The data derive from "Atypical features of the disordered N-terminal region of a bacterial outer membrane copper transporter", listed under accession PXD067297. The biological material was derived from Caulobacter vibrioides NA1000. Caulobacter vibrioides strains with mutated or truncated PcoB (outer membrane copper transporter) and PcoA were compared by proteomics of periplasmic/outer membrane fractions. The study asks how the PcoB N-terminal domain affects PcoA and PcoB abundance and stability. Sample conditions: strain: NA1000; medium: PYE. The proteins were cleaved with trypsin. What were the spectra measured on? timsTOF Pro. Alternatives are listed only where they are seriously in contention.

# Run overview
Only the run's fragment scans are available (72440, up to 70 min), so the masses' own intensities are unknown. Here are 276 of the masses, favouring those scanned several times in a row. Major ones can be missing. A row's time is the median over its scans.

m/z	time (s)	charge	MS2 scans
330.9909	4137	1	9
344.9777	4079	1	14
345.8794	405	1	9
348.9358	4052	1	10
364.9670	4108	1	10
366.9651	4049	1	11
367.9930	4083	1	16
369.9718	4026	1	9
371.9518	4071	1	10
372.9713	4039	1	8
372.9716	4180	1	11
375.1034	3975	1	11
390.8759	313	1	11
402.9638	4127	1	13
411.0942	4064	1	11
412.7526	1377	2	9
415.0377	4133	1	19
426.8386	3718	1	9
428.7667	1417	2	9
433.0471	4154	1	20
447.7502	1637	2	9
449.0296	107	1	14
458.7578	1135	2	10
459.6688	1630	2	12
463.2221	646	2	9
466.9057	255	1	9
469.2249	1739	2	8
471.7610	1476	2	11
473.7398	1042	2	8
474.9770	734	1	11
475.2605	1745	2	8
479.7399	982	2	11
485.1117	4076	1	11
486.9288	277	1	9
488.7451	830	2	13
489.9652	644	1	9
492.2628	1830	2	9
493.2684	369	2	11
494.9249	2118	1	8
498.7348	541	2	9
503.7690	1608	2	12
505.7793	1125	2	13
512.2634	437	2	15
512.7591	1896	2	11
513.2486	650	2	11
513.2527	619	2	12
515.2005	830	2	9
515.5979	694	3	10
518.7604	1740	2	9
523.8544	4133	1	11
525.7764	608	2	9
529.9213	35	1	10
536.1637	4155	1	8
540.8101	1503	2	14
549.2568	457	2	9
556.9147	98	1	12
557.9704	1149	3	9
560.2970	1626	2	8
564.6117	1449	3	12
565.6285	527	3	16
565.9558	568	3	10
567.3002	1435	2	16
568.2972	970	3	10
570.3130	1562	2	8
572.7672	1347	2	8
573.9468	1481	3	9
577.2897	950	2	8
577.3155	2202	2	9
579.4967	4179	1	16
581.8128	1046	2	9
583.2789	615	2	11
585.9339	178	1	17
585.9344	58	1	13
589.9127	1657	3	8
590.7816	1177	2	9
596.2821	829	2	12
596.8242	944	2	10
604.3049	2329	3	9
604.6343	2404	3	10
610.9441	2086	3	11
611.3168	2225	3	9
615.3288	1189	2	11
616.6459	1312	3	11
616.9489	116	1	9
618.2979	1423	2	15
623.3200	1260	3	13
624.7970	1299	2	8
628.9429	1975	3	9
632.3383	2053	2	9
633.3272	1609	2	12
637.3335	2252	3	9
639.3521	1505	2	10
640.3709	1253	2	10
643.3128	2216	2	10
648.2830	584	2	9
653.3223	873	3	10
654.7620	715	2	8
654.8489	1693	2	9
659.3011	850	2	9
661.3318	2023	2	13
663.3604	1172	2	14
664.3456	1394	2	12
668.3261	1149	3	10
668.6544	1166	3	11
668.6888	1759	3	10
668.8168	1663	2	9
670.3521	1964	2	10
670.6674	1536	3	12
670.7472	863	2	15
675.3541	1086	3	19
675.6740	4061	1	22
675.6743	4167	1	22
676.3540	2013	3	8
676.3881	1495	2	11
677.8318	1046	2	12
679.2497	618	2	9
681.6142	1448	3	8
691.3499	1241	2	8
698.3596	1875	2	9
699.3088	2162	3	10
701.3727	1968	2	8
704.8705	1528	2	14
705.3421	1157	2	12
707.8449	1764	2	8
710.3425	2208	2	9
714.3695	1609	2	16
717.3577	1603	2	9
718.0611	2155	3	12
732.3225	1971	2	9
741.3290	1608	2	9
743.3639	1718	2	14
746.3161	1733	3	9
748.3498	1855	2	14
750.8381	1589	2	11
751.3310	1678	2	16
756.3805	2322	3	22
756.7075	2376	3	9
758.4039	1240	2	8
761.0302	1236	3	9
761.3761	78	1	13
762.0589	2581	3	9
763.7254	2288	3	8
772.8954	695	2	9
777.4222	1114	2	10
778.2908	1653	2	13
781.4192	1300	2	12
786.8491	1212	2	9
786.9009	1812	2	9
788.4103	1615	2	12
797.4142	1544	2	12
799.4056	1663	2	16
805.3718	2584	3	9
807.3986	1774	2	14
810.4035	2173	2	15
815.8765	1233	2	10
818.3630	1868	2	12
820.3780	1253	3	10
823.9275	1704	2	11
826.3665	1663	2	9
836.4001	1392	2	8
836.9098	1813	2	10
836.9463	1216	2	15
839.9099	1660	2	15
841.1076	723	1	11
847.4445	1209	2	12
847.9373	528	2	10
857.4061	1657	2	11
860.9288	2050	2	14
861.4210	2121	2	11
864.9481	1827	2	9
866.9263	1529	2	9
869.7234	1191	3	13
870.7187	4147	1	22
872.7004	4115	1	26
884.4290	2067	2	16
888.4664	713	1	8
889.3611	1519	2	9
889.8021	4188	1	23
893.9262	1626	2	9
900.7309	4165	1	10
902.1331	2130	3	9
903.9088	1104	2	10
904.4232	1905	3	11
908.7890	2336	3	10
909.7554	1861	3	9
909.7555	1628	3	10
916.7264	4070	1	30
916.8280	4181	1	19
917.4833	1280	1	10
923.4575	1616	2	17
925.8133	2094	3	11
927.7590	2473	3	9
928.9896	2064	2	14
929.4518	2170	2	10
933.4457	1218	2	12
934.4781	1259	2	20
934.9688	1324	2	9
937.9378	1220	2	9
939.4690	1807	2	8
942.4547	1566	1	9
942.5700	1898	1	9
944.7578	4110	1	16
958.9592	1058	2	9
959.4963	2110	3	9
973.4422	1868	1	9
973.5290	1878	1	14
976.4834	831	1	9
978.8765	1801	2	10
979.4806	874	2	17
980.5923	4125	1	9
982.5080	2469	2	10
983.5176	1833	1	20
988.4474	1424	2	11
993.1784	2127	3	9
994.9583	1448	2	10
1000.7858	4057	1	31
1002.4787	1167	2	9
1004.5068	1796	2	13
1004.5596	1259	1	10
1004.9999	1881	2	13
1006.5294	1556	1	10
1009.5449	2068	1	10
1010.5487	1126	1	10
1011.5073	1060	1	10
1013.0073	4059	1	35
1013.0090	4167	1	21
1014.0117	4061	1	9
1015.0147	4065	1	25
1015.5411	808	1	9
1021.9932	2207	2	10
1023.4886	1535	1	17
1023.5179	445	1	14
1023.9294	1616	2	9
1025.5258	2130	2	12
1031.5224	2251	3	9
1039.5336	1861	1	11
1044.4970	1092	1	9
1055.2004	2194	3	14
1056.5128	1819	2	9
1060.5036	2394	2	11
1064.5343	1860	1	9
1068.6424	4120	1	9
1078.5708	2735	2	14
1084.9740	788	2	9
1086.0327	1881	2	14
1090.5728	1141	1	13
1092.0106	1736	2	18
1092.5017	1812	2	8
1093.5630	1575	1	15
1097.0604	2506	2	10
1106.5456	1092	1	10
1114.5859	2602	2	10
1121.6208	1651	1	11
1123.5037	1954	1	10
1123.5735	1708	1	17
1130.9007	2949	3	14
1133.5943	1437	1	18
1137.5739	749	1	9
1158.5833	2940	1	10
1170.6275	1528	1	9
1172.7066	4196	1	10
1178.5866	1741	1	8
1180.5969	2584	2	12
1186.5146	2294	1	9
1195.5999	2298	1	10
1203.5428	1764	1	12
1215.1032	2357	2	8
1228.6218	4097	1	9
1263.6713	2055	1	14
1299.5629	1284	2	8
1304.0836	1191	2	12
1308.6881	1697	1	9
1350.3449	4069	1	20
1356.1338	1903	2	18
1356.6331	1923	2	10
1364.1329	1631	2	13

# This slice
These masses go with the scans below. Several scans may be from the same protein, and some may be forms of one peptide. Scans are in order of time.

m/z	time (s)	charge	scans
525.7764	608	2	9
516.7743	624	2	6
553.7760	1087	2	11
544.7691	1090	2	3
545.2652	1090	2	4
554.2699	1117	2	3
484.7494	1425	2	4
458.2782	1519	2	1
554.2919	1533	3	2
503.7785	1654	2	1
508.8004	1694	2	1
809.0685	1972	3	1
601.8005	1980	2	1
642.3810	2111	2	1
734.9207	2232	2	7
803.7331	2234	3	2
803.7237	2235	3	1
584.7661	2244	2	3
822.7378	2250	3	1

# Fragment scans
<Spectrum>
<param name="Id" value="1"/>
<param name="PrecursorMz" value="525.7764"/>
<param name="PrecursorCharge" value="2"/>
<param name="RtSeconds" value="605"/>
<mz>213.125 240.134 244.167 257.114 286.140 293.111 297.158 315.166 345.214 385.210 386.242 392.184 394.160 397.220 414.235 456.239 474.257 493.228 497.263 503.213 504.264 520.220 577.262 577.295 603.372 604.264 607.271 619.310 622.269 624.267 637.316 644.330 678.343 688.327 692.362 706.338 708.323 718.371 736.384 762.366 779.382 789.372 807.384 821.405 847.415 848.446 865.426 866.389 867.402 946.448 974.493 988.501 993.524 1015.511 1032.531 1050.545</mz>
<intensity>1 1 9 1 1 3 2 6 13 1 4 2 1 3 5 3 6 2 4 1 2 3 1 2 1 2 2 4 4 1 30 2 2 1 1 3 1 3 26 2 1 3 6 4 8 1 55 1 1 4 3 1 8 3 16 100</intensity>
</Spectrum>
Peaks accounted for: 244.167 (y2) | 345.214 (y3) | 474.257 (y4) | 637.316 (y5) | 736.384 (y6) | 865.426 (y7) | 993.524 (y8) | 497.263 (y8^2+) | 315.166 (b3) | 414.235 (b4) | 577.295 (b5) | 706.338 (b6) | 807.384 (b7) | 456.239 (y4-H2O) | 619.310 (y5-H2O) | 718.371 (y6-H2O) | 847.415 (y7-H2O) | 297.158 (b3-H2O) | 688.327 (b6-H2O) | 789.372 (b7-H2O) | 678.343 (a6) | 1050.545 (precursor) | 293.111 (internal YE) | 394.160 (internal YET) | 493.228 (internal VYET)
Candidate: GKEVYETPK (almost certain, 99%)
Source protein: TonB-dependent receptor (CCNA_00210, A0A0H3C4Q2)

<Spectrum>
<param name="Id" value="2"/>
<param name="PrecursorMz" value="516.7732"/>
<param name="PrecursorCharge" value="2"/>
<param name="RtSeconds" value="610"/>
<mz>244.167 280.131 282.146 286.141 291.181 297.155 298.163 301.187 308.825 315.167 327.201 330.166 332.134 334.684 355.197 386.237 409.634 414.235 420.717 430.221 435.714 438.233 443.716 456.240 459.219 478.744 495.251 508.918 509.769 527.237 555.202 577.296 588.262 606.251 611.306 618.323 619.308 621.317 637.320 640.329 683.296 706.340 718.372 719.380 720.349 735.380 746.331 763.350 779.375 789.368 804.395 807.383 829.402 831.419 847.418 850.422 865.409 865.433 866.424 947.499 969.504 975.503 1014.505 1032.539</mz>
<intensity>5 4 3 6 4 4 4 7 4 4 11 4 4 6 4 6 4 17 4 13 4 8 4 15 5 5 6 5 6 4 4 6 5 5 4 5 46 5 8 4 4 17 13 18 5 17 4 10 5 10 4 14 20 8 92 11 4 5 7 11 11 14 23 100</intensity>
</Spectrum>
Against scan 1, this peptide measures about 18.01 Da lighter. Shared peaks include scan 1's b3, b4, b5, b6 and y2. Shifted by that mass: scan 1's b7 to 789.368, y3 to 327.201, y4 to 456.240, y5 to 619.308, y6 to 718.372.
Peaks accounted for: 244.167 (y2) | 327.201 (y3) | 456.240 (y4) | 619.308 (y5) | 718.372 (y6) | 847.418 (y7) | 975.503 (y8) | 315.167 (b3) | 414.235 (b4) | 577.296 (b5) | 706.340 (b6) | 789.368 (b7) | 443.716 (b8^2+) | 438.233 (y4-H2O) | 829.402 (y7-H2O) | 297.155 (b3-H2O) | 386.237 (a4) | 1032.539 (precursor)
Candidate: GKEVYET(-18.01)PK (highly likely, 85%)
Source protein: TonB-dependent receptor (CCNA_00210, A0A0H3C4Q2)

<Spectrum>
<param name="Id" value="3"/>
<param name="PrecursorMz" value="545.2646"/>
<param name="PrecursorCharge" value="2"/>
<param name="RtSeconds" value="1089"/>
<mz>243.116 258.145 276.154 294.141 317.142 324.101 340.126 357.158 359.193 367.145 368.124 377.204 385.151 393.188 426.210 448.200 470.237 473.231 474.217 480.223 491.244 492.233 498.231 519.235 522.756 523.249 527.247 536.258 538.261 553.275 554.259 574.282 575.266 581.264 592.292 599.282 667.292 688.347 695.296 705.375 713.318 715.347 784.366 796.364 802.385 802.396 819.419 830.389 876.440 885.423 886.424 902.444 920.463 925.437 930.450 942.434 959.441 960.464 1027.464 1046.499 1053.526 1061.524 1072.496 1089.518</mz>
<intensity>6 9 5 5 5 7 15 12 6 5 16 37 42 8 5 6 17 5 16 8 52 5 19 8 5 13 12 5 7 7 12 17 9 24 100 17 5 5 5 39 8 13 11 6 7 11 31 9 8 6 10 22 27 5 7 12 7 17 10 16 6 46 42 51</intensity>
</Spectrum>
Peaks accounted for: none
Candidate: unknown

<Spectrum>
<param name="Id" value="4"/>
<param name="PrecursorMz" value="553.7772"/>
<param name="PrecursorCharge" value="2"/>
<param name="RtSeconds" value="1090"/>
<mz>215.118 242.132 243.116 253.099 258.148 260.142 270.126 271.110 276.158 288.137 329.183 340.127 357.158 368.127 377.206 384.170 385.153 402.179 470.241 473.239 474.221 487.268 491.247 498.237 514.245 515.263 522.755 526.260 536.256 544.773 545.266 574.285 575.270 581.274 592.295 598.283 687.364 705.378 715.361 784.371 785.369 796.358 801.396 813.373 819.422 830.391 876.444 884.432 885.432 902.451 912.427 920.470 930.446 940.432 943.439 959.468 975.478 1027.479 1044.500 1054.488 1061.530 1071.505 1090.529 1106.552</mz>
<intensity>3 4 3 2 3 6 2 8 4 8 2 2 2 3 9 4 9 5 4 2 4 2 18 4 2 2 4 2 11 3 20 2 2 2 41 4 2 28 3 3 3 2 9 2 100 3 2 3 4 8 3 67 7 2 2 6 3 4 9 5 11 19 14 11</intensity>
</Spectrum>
Peaks accounted for: 276.158 (y2) | 377.206 (y3) | 491.247 (y4) | 592.295 (y5) | 705.378 (y6) | 819.422 (y7) | 920.470 (y8) | 288.137 (b2) | 402.179 (b3) | 515.263 (b4) | 258.148 (y2-H2O) | 473.239 (y4-H2O) | 474.221 (y4-NH3) | 574.285 (y5-H2O) | 575.270 (y5-NH3) | 687.364 (y6-H2O) | 270.126 (b2-H2O) | 384.170 (b3-H2O) | 385.153 (b3-NH3) | 498.237 (b4-NH3) | 260.142 (a2) | 487.268 (a4) | 544.773 (precursor-H2O^2+) | 545.266 (precursor-NH3^2+) | 1106.552 (precursor) | 329.183 (internal TNL)
Candidate: WTNLTNTEK (almost certain, 99%)
Source protein: TonB-dependent receptor (CCNA_00210, A0A0H3C4Q2)

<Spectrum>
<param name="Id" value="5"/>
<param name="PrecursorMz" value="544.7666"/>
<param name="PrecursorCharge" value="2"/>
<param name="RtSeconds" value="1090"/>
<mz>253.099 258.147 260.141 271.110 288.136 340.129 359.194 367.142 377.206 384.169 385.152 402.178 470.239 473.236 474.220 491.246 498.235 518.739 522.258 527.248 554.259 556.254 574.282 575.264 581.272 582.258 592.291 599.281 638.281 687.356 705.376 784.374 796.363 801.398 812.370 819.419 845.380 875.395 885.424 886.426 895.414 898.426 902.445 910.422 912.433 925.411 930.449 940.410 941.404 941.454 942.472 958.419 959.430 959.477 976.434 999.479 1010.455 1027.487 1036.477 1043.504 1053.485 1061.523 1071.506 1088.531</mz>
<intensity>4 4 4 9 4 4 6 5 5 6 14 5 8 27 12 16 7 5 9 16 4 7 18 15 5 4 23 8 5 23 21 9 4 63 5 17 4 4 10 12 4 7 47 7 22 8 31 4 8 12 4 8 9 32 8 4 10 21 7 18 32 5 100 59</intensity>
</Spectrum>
Peaks accounted for: none
Candidate: unknown

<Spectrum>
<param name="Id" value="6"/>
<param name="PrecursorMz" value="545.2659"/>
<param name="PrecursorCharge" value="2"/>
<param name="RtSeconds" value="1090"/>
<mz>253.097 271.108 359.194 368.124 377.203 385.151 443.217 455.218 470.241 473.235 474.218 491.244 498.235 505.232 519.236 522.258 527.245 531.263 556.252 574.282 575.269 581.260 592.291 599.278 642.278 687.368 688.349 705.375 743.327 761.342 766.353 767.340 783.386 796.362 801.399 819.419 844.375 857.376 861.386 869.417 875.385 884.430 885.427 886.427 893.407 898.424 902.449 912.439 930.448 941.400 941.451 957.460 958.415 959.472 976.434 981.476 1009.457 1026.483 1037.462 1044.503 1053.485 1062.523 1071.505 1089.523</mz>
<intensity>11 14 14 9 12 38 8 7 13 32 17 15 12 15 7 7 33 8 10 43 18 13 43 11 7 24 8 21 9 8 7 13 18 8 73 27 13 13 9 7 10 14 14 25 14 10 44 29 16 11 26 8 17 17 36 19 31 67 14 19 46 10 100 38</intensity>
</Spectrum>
Peaks accounted for: none
Candidate: not identified

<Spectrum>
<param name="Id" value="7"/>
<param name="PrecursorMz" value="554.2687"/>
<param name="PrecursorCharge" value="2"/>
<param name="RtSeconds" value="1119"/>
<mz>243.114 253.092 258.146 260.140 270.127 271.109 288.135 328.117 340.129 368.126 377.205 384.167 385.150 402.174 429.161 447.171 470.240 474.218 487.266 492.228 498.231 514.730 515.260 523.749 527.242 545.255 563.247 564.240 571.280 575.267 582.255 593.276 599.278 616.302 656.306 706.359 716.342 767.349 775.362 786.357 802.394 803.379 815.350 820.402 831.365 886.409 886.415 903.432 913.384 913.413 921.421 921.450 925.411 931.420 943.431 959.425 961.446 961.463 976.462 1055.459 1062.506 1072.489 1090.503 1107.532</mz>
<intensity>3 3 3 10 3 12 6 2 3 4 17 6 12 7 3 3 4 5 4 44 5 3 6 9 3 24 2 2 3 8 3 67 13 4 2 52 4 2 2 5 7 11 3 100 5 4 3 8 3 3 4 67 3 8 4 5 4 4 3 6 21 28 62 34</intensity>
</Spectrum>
Against scan 4, the neutral mass is about 0.98 Da heavier. The peaks in common include that scan's b2, b3, b4 and y3. Shifted by that mass: that scan's y4 to 492.228, y5 to 593.276, y6 to 706.359, y7 to 820.402, y8 to 921.450.
Peaks accounted for: 377.205 (y3) | 492.228 (y4) | 593.276 (y5) | 706.359 (y6) | 820.402 (y7) | 921.450 (y8) | 288.135 (b2) | 402.174 (b3) | 515.260 (b4) | 616.302 (b5) | 258.146 (y2-H2O) | 474.218 (y4-H2O) | 575.267 (y5-H2O) | 802.394 (y7-H2O) | 803.379 (y7-NH3) | 903.432 (y8-H2O) | 384.167 (b3-H2O) | 385.150 (b3-NH3) | 498.231 (b4-NH3) | 599.278 (b5-NH3) | 815.350 (b7-NH3) | 260.140 (a2) | 487.266 (a4) | 1107.532 (precursor) | 447.171 (internal TN(+0.98)TE)
Candidate: WTNLTN(+0.98)TEK (almost certain, 99%)
Source protein: TonB-dependent receptor (CCNA_00210, A0A0H3C4Q2)

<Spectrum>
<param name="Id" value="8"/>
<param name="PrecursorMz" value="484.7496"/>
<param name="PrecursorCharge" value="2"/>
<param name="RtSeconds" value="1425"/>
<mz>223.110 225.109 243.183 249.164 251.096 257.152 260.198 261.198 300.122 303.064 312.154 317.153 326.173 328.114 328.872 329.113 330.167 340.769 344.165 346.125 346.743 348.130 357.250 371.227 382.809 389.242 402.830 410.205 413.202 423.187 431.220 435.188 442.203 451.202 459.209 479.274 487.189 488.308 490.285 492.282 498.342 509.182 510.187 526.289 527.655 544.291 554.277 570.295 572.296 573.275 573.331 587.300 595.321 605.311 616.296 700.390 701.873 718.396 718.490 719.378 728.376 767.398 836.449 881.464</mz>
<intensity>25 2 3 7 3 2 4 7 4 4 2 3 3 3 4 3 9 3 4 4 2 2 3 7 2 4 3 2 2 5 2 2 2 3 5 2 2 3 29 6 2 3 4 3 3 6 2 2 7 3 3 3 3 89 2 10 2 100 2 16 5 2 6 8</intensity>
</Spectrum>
Peaks accounted for: 260.198 (y2) | 389.242 (y3) | 490.285 (y4) | 605.311 (y5) | 718.396 (y6) | 881.464 (y7) | 371.227 (y3-H2O) | 587.300 (y5-H2O) | 700.390 (y6-H2O) | 223.110 (a2) | 312.154 (internal IDT-H2O) | 328.114 (internal DTE-H2O) | 330.167 (internal IDT) | 346.125 (internal DTE) | 459.209 (internal IDTE)
Candidate: SYIDTELK (almost certain, 99%)
Source protein: TonB-dependent receptor (CCNA_00210, A0A0H3C4Q2)

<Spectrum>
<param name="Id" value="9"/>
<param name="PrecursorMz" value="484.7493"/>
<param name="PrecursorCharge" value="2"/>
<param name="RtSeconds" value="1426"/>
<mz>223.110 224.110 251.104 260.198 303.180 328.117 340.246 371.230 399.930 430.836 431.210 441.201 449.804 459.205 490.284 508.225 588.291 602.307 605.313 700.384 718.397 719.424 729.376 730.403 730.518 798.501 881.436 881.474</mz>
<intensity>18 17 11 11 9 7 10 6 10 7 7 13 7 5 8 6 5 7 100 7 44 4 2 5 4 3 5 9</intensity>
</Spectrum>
Same precursor as scan 8 and at about the same time. The peaks in common include that scan's y2, y4, y5, y6 and y7.
Peaks accounted for: 260.198 (y2) | 490.284 (y4) | 605.313 (y5) | 718.397 (y6) | 881.474 (y7) | 251.104 (b2) | 371.230 (y3-H2O) | 588.291 (y5-NH3) | 700.384 (y6-H2O) | 223.110 (a2) | 459.205 (internal IDTE)
Candidate: SYIDTELK (almost certain, 99%)
Source protein: TonB-dependent receptor (CCNA_00210, A0A0H3C4Q2)

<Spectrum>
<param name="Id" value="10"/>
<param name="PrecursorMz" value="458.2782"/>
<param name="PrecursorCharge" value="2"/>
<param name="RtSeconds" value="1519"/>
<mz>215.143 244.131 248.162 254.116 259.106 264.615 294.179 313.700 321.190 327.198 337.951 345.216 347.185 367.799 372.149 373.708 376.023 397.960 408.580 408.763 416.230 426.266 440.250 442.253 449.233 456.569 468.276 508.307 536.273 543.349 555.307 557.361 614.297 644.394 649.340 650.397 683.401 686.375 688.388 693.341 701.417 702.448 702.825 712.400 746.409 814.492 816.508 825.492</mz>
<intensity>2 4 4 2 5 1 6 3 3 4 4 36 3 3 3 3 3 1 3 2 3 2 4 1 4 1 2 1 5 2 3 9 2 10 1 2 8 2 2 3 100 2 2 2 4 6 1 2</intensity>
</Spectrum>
Peaks accounted for: 248.162 (y2) | 345.216 (y3) | 557.361 (y5) | 644.394 (y6) | 701.417 (y7) | 814.492 (y8) | 327.198 (y3-H2O) | 313.700 (y6-H2O^2+) | 683.401 (y7-H2O) | 440.250 (b5-H2O) | 650.397 (b7-H2O)
Candidate: TLGSVLPTK (almost certain, 99%)
Source protein: TonB-dependent receptor (CCNA_00210, A0A0H3C4Q2)

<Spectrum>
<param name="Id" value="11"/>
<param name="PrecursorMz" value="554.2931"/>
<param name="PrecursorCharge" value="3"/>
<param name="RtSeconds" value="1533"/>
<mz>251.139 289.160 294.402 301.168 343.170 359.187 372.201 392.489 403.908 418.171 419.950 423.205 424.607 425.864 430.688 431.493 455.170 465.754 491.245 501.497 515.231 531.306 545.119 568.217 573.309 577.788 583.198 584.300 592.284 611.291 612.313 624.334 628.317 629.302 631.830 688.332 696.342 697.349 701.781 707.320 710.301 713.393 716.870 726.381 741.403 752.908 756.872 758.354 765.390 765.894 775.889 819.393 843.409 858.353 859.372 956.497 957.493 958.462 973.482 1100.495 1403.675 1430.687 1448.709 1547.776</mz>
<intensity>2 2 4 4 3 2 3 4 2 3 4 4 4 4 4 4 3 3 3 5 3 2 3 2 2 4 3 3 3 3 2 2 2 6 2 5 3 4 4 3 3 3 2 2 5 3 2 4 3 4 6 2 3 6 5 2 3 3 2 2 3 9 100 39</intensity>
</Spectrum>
Compared with scan 4, this peptide measures about 554.32 Da heavier. The peaks in common include that scan's y4 and y5. Shifted by that mass: scan 4's b3 to 956.497 (b8 here).
Peaks accounted for: 491.245 (y4) | 592.284 (y5) | 631.830 (y10^2+) | 696.342 (y11^2+) | 1448.709 (y12) | 1547.776 (y13) | 741.403 (b6) | 956.497 (b8) | 359.187 (y3-H2O) | 1430.687 (y12-H2O) | 765.390 (y13-H2O^2+) | 343.170 (internal GER) | 765.894 (y13-H2O^2+ M+1)
Candidate: IVGERWTNLTNTEK (almost certain, 99%)
Source protein: TonB-dependent receptor (CCNA_00210, A0A0H3C4Q2)

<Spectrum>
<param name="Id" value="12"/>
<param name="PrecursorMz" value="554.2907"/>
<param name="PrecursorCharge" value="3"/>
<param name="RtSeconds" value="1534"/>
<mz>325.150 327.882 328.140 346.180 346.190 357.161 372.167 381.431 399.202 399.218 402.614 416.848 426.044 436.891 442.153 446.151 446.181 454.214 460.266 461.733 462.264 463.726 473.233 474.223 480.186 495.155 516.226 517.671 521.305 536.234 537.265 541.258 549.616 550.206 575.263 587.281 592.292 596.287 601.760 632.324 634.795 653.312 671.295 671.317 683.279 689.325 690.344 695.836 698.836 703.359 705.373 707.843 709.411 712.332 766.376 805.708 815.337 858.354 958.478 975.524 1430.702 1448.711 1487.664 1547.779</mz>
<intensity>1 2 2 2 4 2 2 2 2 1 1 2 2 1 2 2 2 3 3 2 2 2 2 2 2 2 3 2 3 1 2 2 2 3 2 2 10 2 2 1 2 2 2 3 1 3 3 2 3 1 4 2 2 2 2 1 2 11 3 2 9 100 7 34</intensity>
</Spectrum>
Same precursor as scan 11 and at about the same time. Recurring here: that scan's y5, y12 and y13.
Peaks accounted for: 592.292 (y5) | 705.373 (y6) | 1448.711 (y12) | 1547.779 (y13) | 399.218 (b4) | 473.233 (y4-H2O) | 474.223 (y4-NH3) | 575.263 (y5-NH3) | 1430.702 (y12-H2O)
Candidate: IVGERWTNLTNTEK (highly likely, 90%)
Source protein: TonB-dependent receptor (CCNA_00210, A0A0H3C4Q2)

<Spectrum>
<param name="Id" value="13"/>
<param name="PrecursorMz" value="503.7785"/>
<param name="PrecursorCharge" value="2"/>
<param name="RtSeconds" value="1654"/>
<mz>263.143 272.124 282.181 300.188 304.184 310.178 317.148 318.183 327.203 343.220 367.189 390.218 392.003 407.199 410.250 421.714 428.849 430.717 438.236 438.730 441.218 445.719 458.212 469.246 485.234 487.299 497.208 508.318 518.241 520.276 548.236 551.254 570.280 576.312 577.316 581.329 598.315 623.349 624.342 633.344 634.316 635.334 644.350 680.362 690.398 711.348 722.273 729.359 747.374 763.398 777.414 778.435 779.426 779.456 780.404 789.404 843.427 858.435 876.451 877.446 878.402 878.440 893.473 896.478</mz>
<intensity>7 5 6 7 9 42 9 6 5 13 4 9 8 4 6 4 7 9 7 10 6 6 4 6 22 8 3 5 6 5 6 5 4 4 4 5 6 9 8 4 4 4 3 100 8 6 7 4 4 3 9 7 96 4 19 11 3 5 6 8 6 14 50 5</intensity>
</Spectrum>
Peaks accounted for: 310.178 (y2) | 508.318 (y4) | 623.349 (y5) | 680.362 (y6) | 779.426 (y7) | 390.218 (y7^2+) | 893.473 (y8) | 327.203 (b3) | 598.315 (b6) | 876.451 (y8-NH3) | 438.236 (y8-H2O^2+) | 438.730 (y8-NH3^2+) | 843.427 (b8-NH3) | 272.124 (internal VGD)
Candidate: INVGDVVYK (almost certain, 99%)
Source protein: TonB-dependent receptor (CCNA_00210, A0A0H3C4Q2)

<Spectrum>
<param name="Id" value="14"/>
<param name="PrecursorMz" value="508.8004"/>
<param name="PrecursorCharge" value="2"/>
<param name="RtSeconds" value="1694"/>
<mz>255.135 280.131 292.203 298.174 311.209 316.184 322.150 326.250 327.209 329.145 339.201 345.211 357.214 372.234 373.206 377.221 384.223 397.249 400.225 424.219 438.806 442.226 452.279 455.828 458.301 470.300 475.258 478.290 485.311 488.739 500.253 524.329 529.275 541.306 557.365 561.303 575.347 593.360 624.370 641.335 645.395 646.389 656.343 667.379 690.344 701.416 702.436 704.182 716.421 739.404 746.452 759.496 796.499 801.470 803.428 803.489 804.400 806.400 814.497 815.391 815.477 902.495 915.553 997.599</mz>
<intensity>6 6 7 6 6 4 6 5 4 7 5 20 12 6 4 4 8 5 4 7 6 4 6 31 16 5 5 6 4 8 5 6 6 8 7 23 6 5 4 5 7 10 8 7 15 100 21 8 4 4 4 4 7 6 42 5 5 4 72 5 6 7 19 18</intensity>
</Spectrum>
Relative to scan 10, this peptide measures about 101.04 Da heavier. The peaks in common include scan 10's y3, y5, y7 and y8.
Peaks accounted for: 345.211 (y3) | 458.301 (y4) | 557.365 (y5) | 701.416 (y7) | 814.497 (y8) | 915.553 (y9) | 316.184 (b3) | 373.206 (b4) | 796.499 (y8-H2O) | 298.174 (b3-H2O) | 442.226 (b5-H2O) | 541.306 (b6-H2O) | 357.214 (internal LGSV)
Candidate: TTLGSVLPTK (almost certain, 99%)
Source protein: TonB-dependent receptor (CCNA_00210, A0A0H3C4Q2)

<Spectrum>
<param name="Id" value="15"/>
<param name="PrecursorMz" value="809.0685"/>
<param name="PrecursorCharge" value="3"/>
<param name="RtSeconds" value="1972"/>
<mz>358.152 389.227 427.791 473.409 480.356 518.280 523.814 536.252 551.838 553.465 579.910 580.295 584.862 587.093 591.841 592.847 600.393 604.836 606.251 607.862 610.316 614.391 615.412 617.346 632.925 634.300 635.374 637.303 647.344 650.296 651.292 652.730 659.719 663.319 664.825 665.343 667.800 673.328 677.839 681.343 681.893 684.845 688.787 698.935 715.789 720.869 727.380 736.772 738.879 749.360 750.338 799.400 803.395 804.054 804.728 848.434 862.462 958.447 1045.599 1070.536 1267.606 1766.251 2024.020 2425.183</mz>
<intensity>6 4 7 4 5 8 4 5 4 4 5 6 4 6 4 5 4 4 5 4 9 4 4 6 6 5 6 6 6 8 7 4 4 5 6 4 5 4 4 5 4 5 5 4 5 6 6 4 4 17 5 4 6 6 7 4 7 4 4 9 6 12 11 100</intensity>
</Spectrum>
Peaks accounted for: 536.252 (y4) | 650.296 (y5) | 749.360 (y6) | 848.434 (y15^2+) | 2024.020 (y18) | 580.295 (b10^2+) | 1070.536 (b9-H2O) | 803.395 (precursor-NH3^3+) | 2425.183 (precursor)
Candidate: WTNLTNTEKAPGYSLVNM(+15.99)DVR (highly likely, 90%)
Source protein: TonB-dependent receptor (CCNA_00210, A0A0H3C4Q2)

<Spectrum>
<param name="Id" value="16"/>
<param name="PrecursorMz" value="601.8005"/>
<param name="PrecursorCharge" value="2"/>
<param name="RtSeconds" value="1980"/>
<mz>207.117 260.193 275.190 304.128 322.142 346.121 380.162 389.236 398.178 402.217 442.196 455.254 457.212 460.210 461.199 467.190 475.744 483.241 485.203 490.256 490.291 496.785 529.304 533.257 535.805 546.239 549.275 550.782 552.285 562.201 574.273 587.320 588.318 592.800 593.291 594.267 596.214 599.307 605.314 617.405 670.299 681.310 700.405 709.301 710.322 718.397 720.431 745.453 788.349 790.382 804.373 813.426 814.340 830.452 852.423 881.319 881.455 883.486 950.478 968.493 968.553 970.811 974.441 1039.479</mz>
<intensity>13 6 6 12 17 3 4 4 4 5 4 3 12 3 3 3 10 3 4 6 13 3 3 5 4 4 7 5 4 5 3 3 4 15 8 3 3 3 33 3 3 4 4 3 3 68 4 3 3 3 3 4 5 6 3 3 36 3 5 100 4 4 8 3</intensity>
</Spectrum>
Relative to scan 8, this peptide measures about 234.10 Da heavier. The peaks in common include scan 8's y2, y3, y4, y5, y6 and y7.
Peaks accounted for: 260.193 (y2) | 389.236 (y3) | 490.291 (y4) | 605.314 (y5) | 718.397 (y6) | 881.455 (y7) | 968.493 (y8) | 322.142 (b3) | 485.203 (b4) | 950.478 (y8-H2O) | 475.744 (y8-H2O^2+) | 549.275 (y9-H2O^2+) | 304.128 (b3-H2O) | 467.190 (b4-H2O) | 207.117 (a2) | 592.800 (precursor-H2O^2+) | 593.291 (precursor-NH3^2+) | 346.121 (internal DTE)
Candidate: SFSYIDTELK (almost certain, 99%)
Source protein: TonB-dependent receptor (CCNA_00210, A0A0H3C4Q2)

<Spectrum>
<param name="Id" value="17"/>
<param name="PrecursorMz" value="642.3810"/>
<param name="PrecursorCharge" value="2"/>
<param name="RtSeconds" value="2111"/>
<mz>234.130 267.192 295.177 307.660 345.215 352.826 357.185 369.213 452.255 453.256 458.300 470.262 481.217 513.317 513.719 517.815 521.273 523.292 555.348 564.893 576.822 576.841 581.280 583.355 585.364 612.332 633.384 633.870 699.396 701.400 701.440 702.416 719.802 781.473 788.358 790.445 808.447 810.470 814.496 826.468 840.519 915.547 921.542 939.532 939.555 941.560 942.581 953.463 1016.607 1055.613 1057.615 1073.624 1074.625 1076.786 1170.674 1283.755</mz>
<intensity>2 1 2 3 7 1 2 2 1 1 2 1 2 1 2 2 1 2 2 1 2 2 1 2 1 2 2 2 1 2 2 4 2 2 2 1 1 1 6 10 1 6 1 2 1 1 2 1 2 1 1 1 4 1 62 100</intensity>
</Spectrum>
Relative to scan 14, this peptide measures about 267.16 Da heavier. Shared peaks include that scan's y3, y4, y8 and y9. Shifted by that mass: that scan's b3 to 583.355 (b6 here).
Peaks accounted for: 345.215 (y3) | 458.300 (y4) | 814.496 (y8) | 915.547 (y9) | 1016.607 (y10) | 1073.624 (y11) | 1170.674 (y12) | 369.213 (b4) | 470.262 (b5) | 583.355 (b6) | 826.468 (b9) | 939.555 (b10) | 1055.613 (y11-H2O) | 576.841 (y12-H2O^2+) | 452.255 (b5-H2O) | 808.447 (b9-H2O) | 921.542 (b10-H2O) | 555.348 (a6) | 633.384 (precursor-H2O^2+) | 633.870 (precursor-NH3^2+) | 1283.755 (precursor)
Candidate: IPGTTLGSVLPTK (almost certain, 99%)
Source protein: TonB-dependent receptor (CCNA_00210, A0A0H3C4Q2)

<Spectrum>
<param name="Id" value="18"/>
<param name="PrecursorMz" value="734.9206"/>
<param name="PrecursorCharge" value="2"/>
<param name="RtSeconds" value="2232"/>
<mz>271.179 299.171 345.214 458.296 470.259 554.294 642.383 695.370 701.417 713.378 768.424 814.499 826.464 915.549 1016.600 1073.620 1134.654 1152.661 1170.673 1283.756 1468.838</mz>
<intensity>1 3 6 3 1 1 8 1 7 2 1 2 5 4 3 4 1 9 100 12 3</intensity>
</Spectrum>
Compared with scan 17, the neutral mass is about 185.08 Da heavier. The peaks in common include that scan's y3, y4, y8, y9, y10, y11 and y12. Moved by the same mass: scan 17's b4 to 554.294 (b6 here), b6 to 768.424 (b8 here).
Peaks accounted for: 345.214 (y3) | 458.296 (y4) | 701.417 (y7) | 814.499 (y8) | 915.549 (y9) | 1016.600 (y10) | 1073.620 (y11) | 1170.673 (y12) | 1283.756 (y13) | 642.383 (y13^2+) | 299.171 (b3) | 554.294 (b6) | 768.424 (b8) | 1152.661 (y12-H2O) | 271.179 (a3) | 1468.838 (precursor) | 470.259 (internal PGTTL)
Candidate: ANIPGTTLGSVLPTK (almost certain, 99%)
Source protein: TonB-dependent receptor (CCNA_00210, A0A0H3C4Q2)

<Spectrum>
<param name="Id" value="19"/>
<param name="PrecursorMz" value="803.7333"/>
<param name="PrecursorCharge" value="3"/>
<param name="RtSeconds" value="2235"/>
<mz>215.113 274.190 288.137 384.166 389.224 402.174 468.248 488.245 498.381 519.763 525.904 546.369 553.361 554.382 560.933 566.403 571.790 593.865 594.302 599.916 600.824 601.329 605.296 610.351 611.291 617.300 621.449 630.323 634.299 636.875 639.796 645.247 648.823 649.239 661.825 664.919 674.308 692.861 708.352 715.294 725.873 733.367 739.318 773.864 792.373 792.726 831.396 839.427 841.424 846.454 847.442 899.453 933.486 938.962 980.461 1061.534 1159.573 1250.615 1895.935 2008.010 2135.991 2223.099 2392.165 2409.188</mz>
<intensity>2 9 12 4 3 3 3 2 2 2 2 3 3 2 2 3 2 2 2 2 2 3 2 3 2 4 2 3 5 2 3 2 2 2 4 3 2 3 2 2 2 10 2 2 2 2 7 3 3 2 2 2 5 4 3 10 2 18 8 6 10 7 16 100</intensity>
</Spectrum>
Against scan 15, the neutral mass is about 16.01 Da lighter. Moved by the same mass: scan 15's y5 to 634.299, y6 to 733.367, y18 to 2008.010.
Peaks accounted for: 274.190 (y2) | 634.299 (y5) | 733.367 (y6) | 846.454 (y7) | 933.486 (y8) | 1250.615 (y11) | 2008.010 (y18) | 1061.534 (y19^2+) | 2223.099 (y20) | 288.137 (b2) | 402.174 (b3) | 831.396 (b7) | 1159.573 (b10) | 2135.991 (b19) | 617.300 (y11-NH3^2+) | 938.962 (y17-H2O^2+) | 384.166 (b3-H2O) | 648.823 (b12-NH3^2+) | 773.864 (b14-NH3^2+) | 2409.188 (precursor)
Candidate: WTNLTNTEKAPGYSLVNMDVR (almost certain, 99%)
Source protein: TonB-dependent receptor (CCNA_00210, A0A0H3C4Q2)

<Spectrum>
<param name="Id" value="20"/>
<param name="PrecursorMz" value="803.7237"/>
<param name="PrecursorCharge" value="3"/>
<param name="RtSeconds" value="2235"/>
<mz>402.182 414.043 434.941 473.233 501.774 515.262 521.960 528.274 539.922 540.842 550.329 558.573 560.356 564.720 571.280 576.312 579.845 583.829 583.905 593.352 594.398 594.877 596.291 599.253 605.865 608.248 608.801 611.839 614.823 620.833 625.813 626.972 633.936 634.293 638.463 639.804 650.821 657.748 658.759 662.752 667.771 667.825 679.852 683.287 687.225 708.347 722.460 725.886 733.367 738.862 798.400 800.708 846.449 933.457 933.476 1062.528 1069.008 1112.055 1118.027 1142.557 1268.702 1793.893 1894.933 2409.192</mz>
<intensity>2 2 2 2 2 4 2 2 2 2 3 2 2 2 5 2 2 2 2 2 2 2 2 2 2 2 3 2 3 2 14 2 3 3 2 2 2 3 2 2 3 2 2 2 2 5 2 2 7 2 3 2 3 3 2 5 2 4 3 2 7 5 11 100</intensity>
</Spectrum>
The same precursor as scan 19 and at about the same time. Shared peaks include that scan's b3, y5, y6, y7 and y8.
Peaks accounted for: 634.293 (y5) | 733.367 (y6) | 846.449 (y7) | 933.476 (y8) | 625.813 (y11^2+) | 1793.893 (y16) | 1894.933 (y17) | 1112.055 (y20^2+) | 402.182 (b3) | 515.262 (b4) | 738.862 (b13^2+) | 1118.027 (b20^2+) | 1142.557 (b10-NH3) | 571.280 (b10-H2O^2+) | 2409.192 (precursor) | 473.233 (internal NTEK)
Candidate: WTNLTNTEKAPGYSLVNMDVR (highly likely, 90%)
Source protein: TonB-dependent receptor (CCNA_00210, A0A0H3C4Q2)

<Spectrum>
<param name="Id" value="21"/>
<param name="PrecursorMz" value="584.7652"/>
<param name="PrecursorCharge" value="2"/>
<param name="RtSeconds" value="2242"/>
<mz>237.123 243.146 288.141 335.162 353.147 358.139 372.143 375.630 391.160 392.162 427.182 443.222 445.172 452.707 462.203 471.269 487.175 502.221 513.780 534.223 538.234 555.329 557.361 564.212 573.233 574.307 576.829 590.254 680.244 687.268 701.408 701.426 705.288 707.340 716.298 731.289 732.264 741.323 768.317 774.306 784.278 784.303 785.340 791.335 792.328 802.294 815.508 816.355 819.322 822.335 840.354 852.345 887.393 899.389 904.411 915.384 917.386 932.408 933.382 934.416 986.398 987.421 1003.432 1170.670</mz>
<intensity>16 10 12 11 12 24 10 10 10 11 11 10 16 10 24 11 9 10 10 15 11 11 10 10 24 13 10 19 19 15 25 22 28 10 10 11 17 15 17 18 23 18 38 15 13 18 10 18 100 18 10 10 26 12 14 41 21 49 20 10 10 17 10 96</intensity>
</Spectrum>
Peaks accounted for: 237.123 (y2) | 707.340 (y6) | 462.203 (b4) | 590.254 (b5) | 705.288 (b6) | 819.322 (b7) | 932.408 (b8) | 1003.432 (b9) | 933.382 (y8-NH3) | 445.172 (b4-NH3) | 573.233 (b5-NH3) | 687.268 (b6-H2O) | 802.294 (b7-NH3) | 915.384 (b8-NH3) | 791.335 (a7) | 904.411 (a8) | 391.160 (internal FNE) | 487.175 (internal NEQD)
Candidate: AFNEQDNIAF (almost certain, 99%)
Source protein: TonB-dependent receptor (CCNA_00210, A0A0H3C4Q2)

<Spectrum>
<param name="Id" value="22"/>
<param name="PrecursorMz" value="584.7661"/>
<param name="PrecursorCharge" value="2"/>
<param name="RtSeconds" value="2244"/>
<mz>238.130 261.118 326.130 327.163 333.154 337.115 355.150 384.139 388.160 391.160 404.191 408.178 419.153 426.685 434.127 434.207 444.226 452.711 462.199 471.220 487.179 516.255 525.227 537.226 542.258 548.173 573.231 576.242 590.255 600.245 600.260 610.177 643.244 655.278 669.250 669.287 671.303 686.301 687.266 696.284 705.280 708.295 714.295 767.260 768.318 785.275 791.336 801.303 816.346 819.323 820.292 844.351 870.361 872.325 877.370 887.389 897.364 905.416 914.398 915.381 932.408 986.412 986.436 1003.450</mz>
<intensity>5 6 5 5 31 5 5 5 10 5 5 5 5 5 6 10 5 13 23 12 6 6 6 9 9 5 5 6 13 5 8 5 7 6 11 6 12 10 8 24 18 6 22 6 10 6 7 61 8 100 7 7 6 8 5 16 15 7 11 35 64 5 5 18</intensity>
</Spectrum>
Same precursor as scan 21 and at about the same time. The peaks in common include scan 21's b4, b5, b6, b7, b8 and b9.
Peaks accounted for: 333.154 (b3) | 462.199 (b4) | 590.255 (b5) | 705.280 (b6) | 819.323 (b7) | 932.408 (b8) | 1003.450 (b9) | 573.231 (b5-NH3) | 687.266 (b6-H2O) | 914.398 (b8-H2O) | 915.381 (b8-NH3) | 986.412 (b9-NH3) | 391.160 (internal FNE) | 471.220 (internal QDNI) | 487.179 (internal NEQD)
Candidate: AFNEQDNIAF (almost certain, 99%)
Source protein: TonB-dependent receptor (CCNA_00210, A0A0H3C4Q2)

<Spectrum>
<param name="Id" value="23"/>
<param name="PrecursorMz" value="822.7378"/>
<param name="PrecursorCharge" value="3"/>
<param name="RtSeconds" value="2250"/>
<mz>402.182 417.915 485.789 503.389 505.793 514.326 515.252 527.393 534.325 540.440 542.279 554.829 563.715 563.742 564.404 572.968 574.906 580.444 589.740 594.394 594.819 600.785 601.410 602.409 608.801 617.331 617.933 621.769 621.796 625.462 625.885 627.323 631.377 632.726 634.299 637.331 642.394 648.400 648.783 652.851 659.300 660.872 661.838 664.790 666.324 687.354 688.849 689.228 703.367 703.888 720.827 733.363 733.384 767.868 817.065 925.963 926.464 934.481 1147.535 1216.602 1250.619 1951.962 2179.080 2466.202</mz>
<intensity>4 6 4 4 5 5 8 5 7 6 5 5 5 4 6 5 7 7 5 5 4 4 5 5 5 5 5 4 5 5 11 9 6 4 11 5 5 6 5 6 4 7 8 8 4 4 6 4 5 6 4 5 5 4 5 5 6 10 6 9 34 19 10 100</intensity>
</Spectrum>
Peaks accounted for: 634.299 (y5) | 733.363 (y6) | 1250.619 (y11) | 925.963 (y16^2+) | 1951.962 (y17) | 2179.080 (y19) | 402.182 (b3) | 515.252 (b4) | 1216.602 (b10) | 608.801 (b10^2+) | 817.065 (precursor-NH3^3+) | 2466.202 (precursor) | 617.331 (internal PGYSLV) | 926.464 (y16^2+ M+1)
Candidate: WTNLTNTEK(+57.02)APGYSLVNMDVR (about even, 40%)
Source protein: TonB-dependent receptor (CCNA_00210, A0A0H3C4Q2), if the peptide is right

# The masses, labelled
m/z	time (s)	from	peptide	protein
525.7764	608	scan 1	GKEVYETPK	TonB-dependent receptor (A0A0H3C4Q2)
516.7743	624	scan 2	GKEVYET(-18.01)PK	TonB-dependent receptor (A0A0H3C4Q2)
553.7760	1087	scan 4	WTNLTNTEK	TonB-dependent receptor (A0A0H3C4Q2)
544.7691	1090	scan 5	unknown	-
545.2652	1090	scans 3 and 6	unknown	-
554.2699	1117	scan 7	WTNLTN(+0.98)TEK	TonB-dependent receptor (A0A0H3C4Q2)
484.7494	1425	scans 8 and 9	SYIDTELK	TonB-dependent receptor (A0A0H3C4Q2)
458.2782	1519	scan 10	TLGSVLPTK	TonB-dependent receptor (A0A0H3C4Q2)
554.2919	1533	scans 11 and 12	IVGERWTNLTNTEK	TonB-dependent receptor (A0A0H3C4Q2)
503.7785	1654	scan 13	INVGDVVYK	TonB-dependent receptor (A0A0H3C4Q2)
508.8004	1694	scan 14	TTLGSVLPTK	TonB-dependent receptor (A0A0H3C4Q2)
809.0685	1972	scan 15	WTNLTNTEKAPGYSLVNM(+15.99)DVR	TonB-dependent receptor (A0A0H3C4Q2)
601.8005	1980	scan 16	SFSYIDTELK	TonB-dependent receptor (A0A0H3C4Q2)
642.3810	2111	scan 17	IPGTTLGSVLPTK	TonB-dependent receptor (A0A0H3C4Q2)
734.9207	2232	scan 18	ANIPGTTLGSVLPTK	TonB-dependent receptor (A0A0H3C4Q2)
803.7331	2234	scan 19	WTNLTNTEKAPGYSLVNMDVR	TonB-dependent receptor (A0A0H3C4Q2)
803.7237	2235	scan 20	WTNLTNTEKAPGYSLVNMDVR	TonB-dependent receptor (A0A0H3C4Q2)
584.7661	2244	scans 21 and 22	AFNEQDNIAF	TonB-dependent receptor (A0A0H3C4Q2)
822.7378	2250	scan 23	WTNLTNTEK(+57.02)APGYSLVNMDVR (only a guess)	TonB-dependent receptor (A0A0H3C4Q2), if the peptide is right

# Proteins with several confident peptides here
- Scans 1, 2, 4, 7, 8, 9, 10, 11, 12, 13, 14, 15, 16, 17, 18, 19, 20, 21 and 22: 12 peptides of TonB-dependent receptor (CCNA_00210, A0A0H3C4Q2). These scans cover residues 629-638, 640-648, 667-700 and 723-748 of its 803 residues. Scan 23 may belong here too.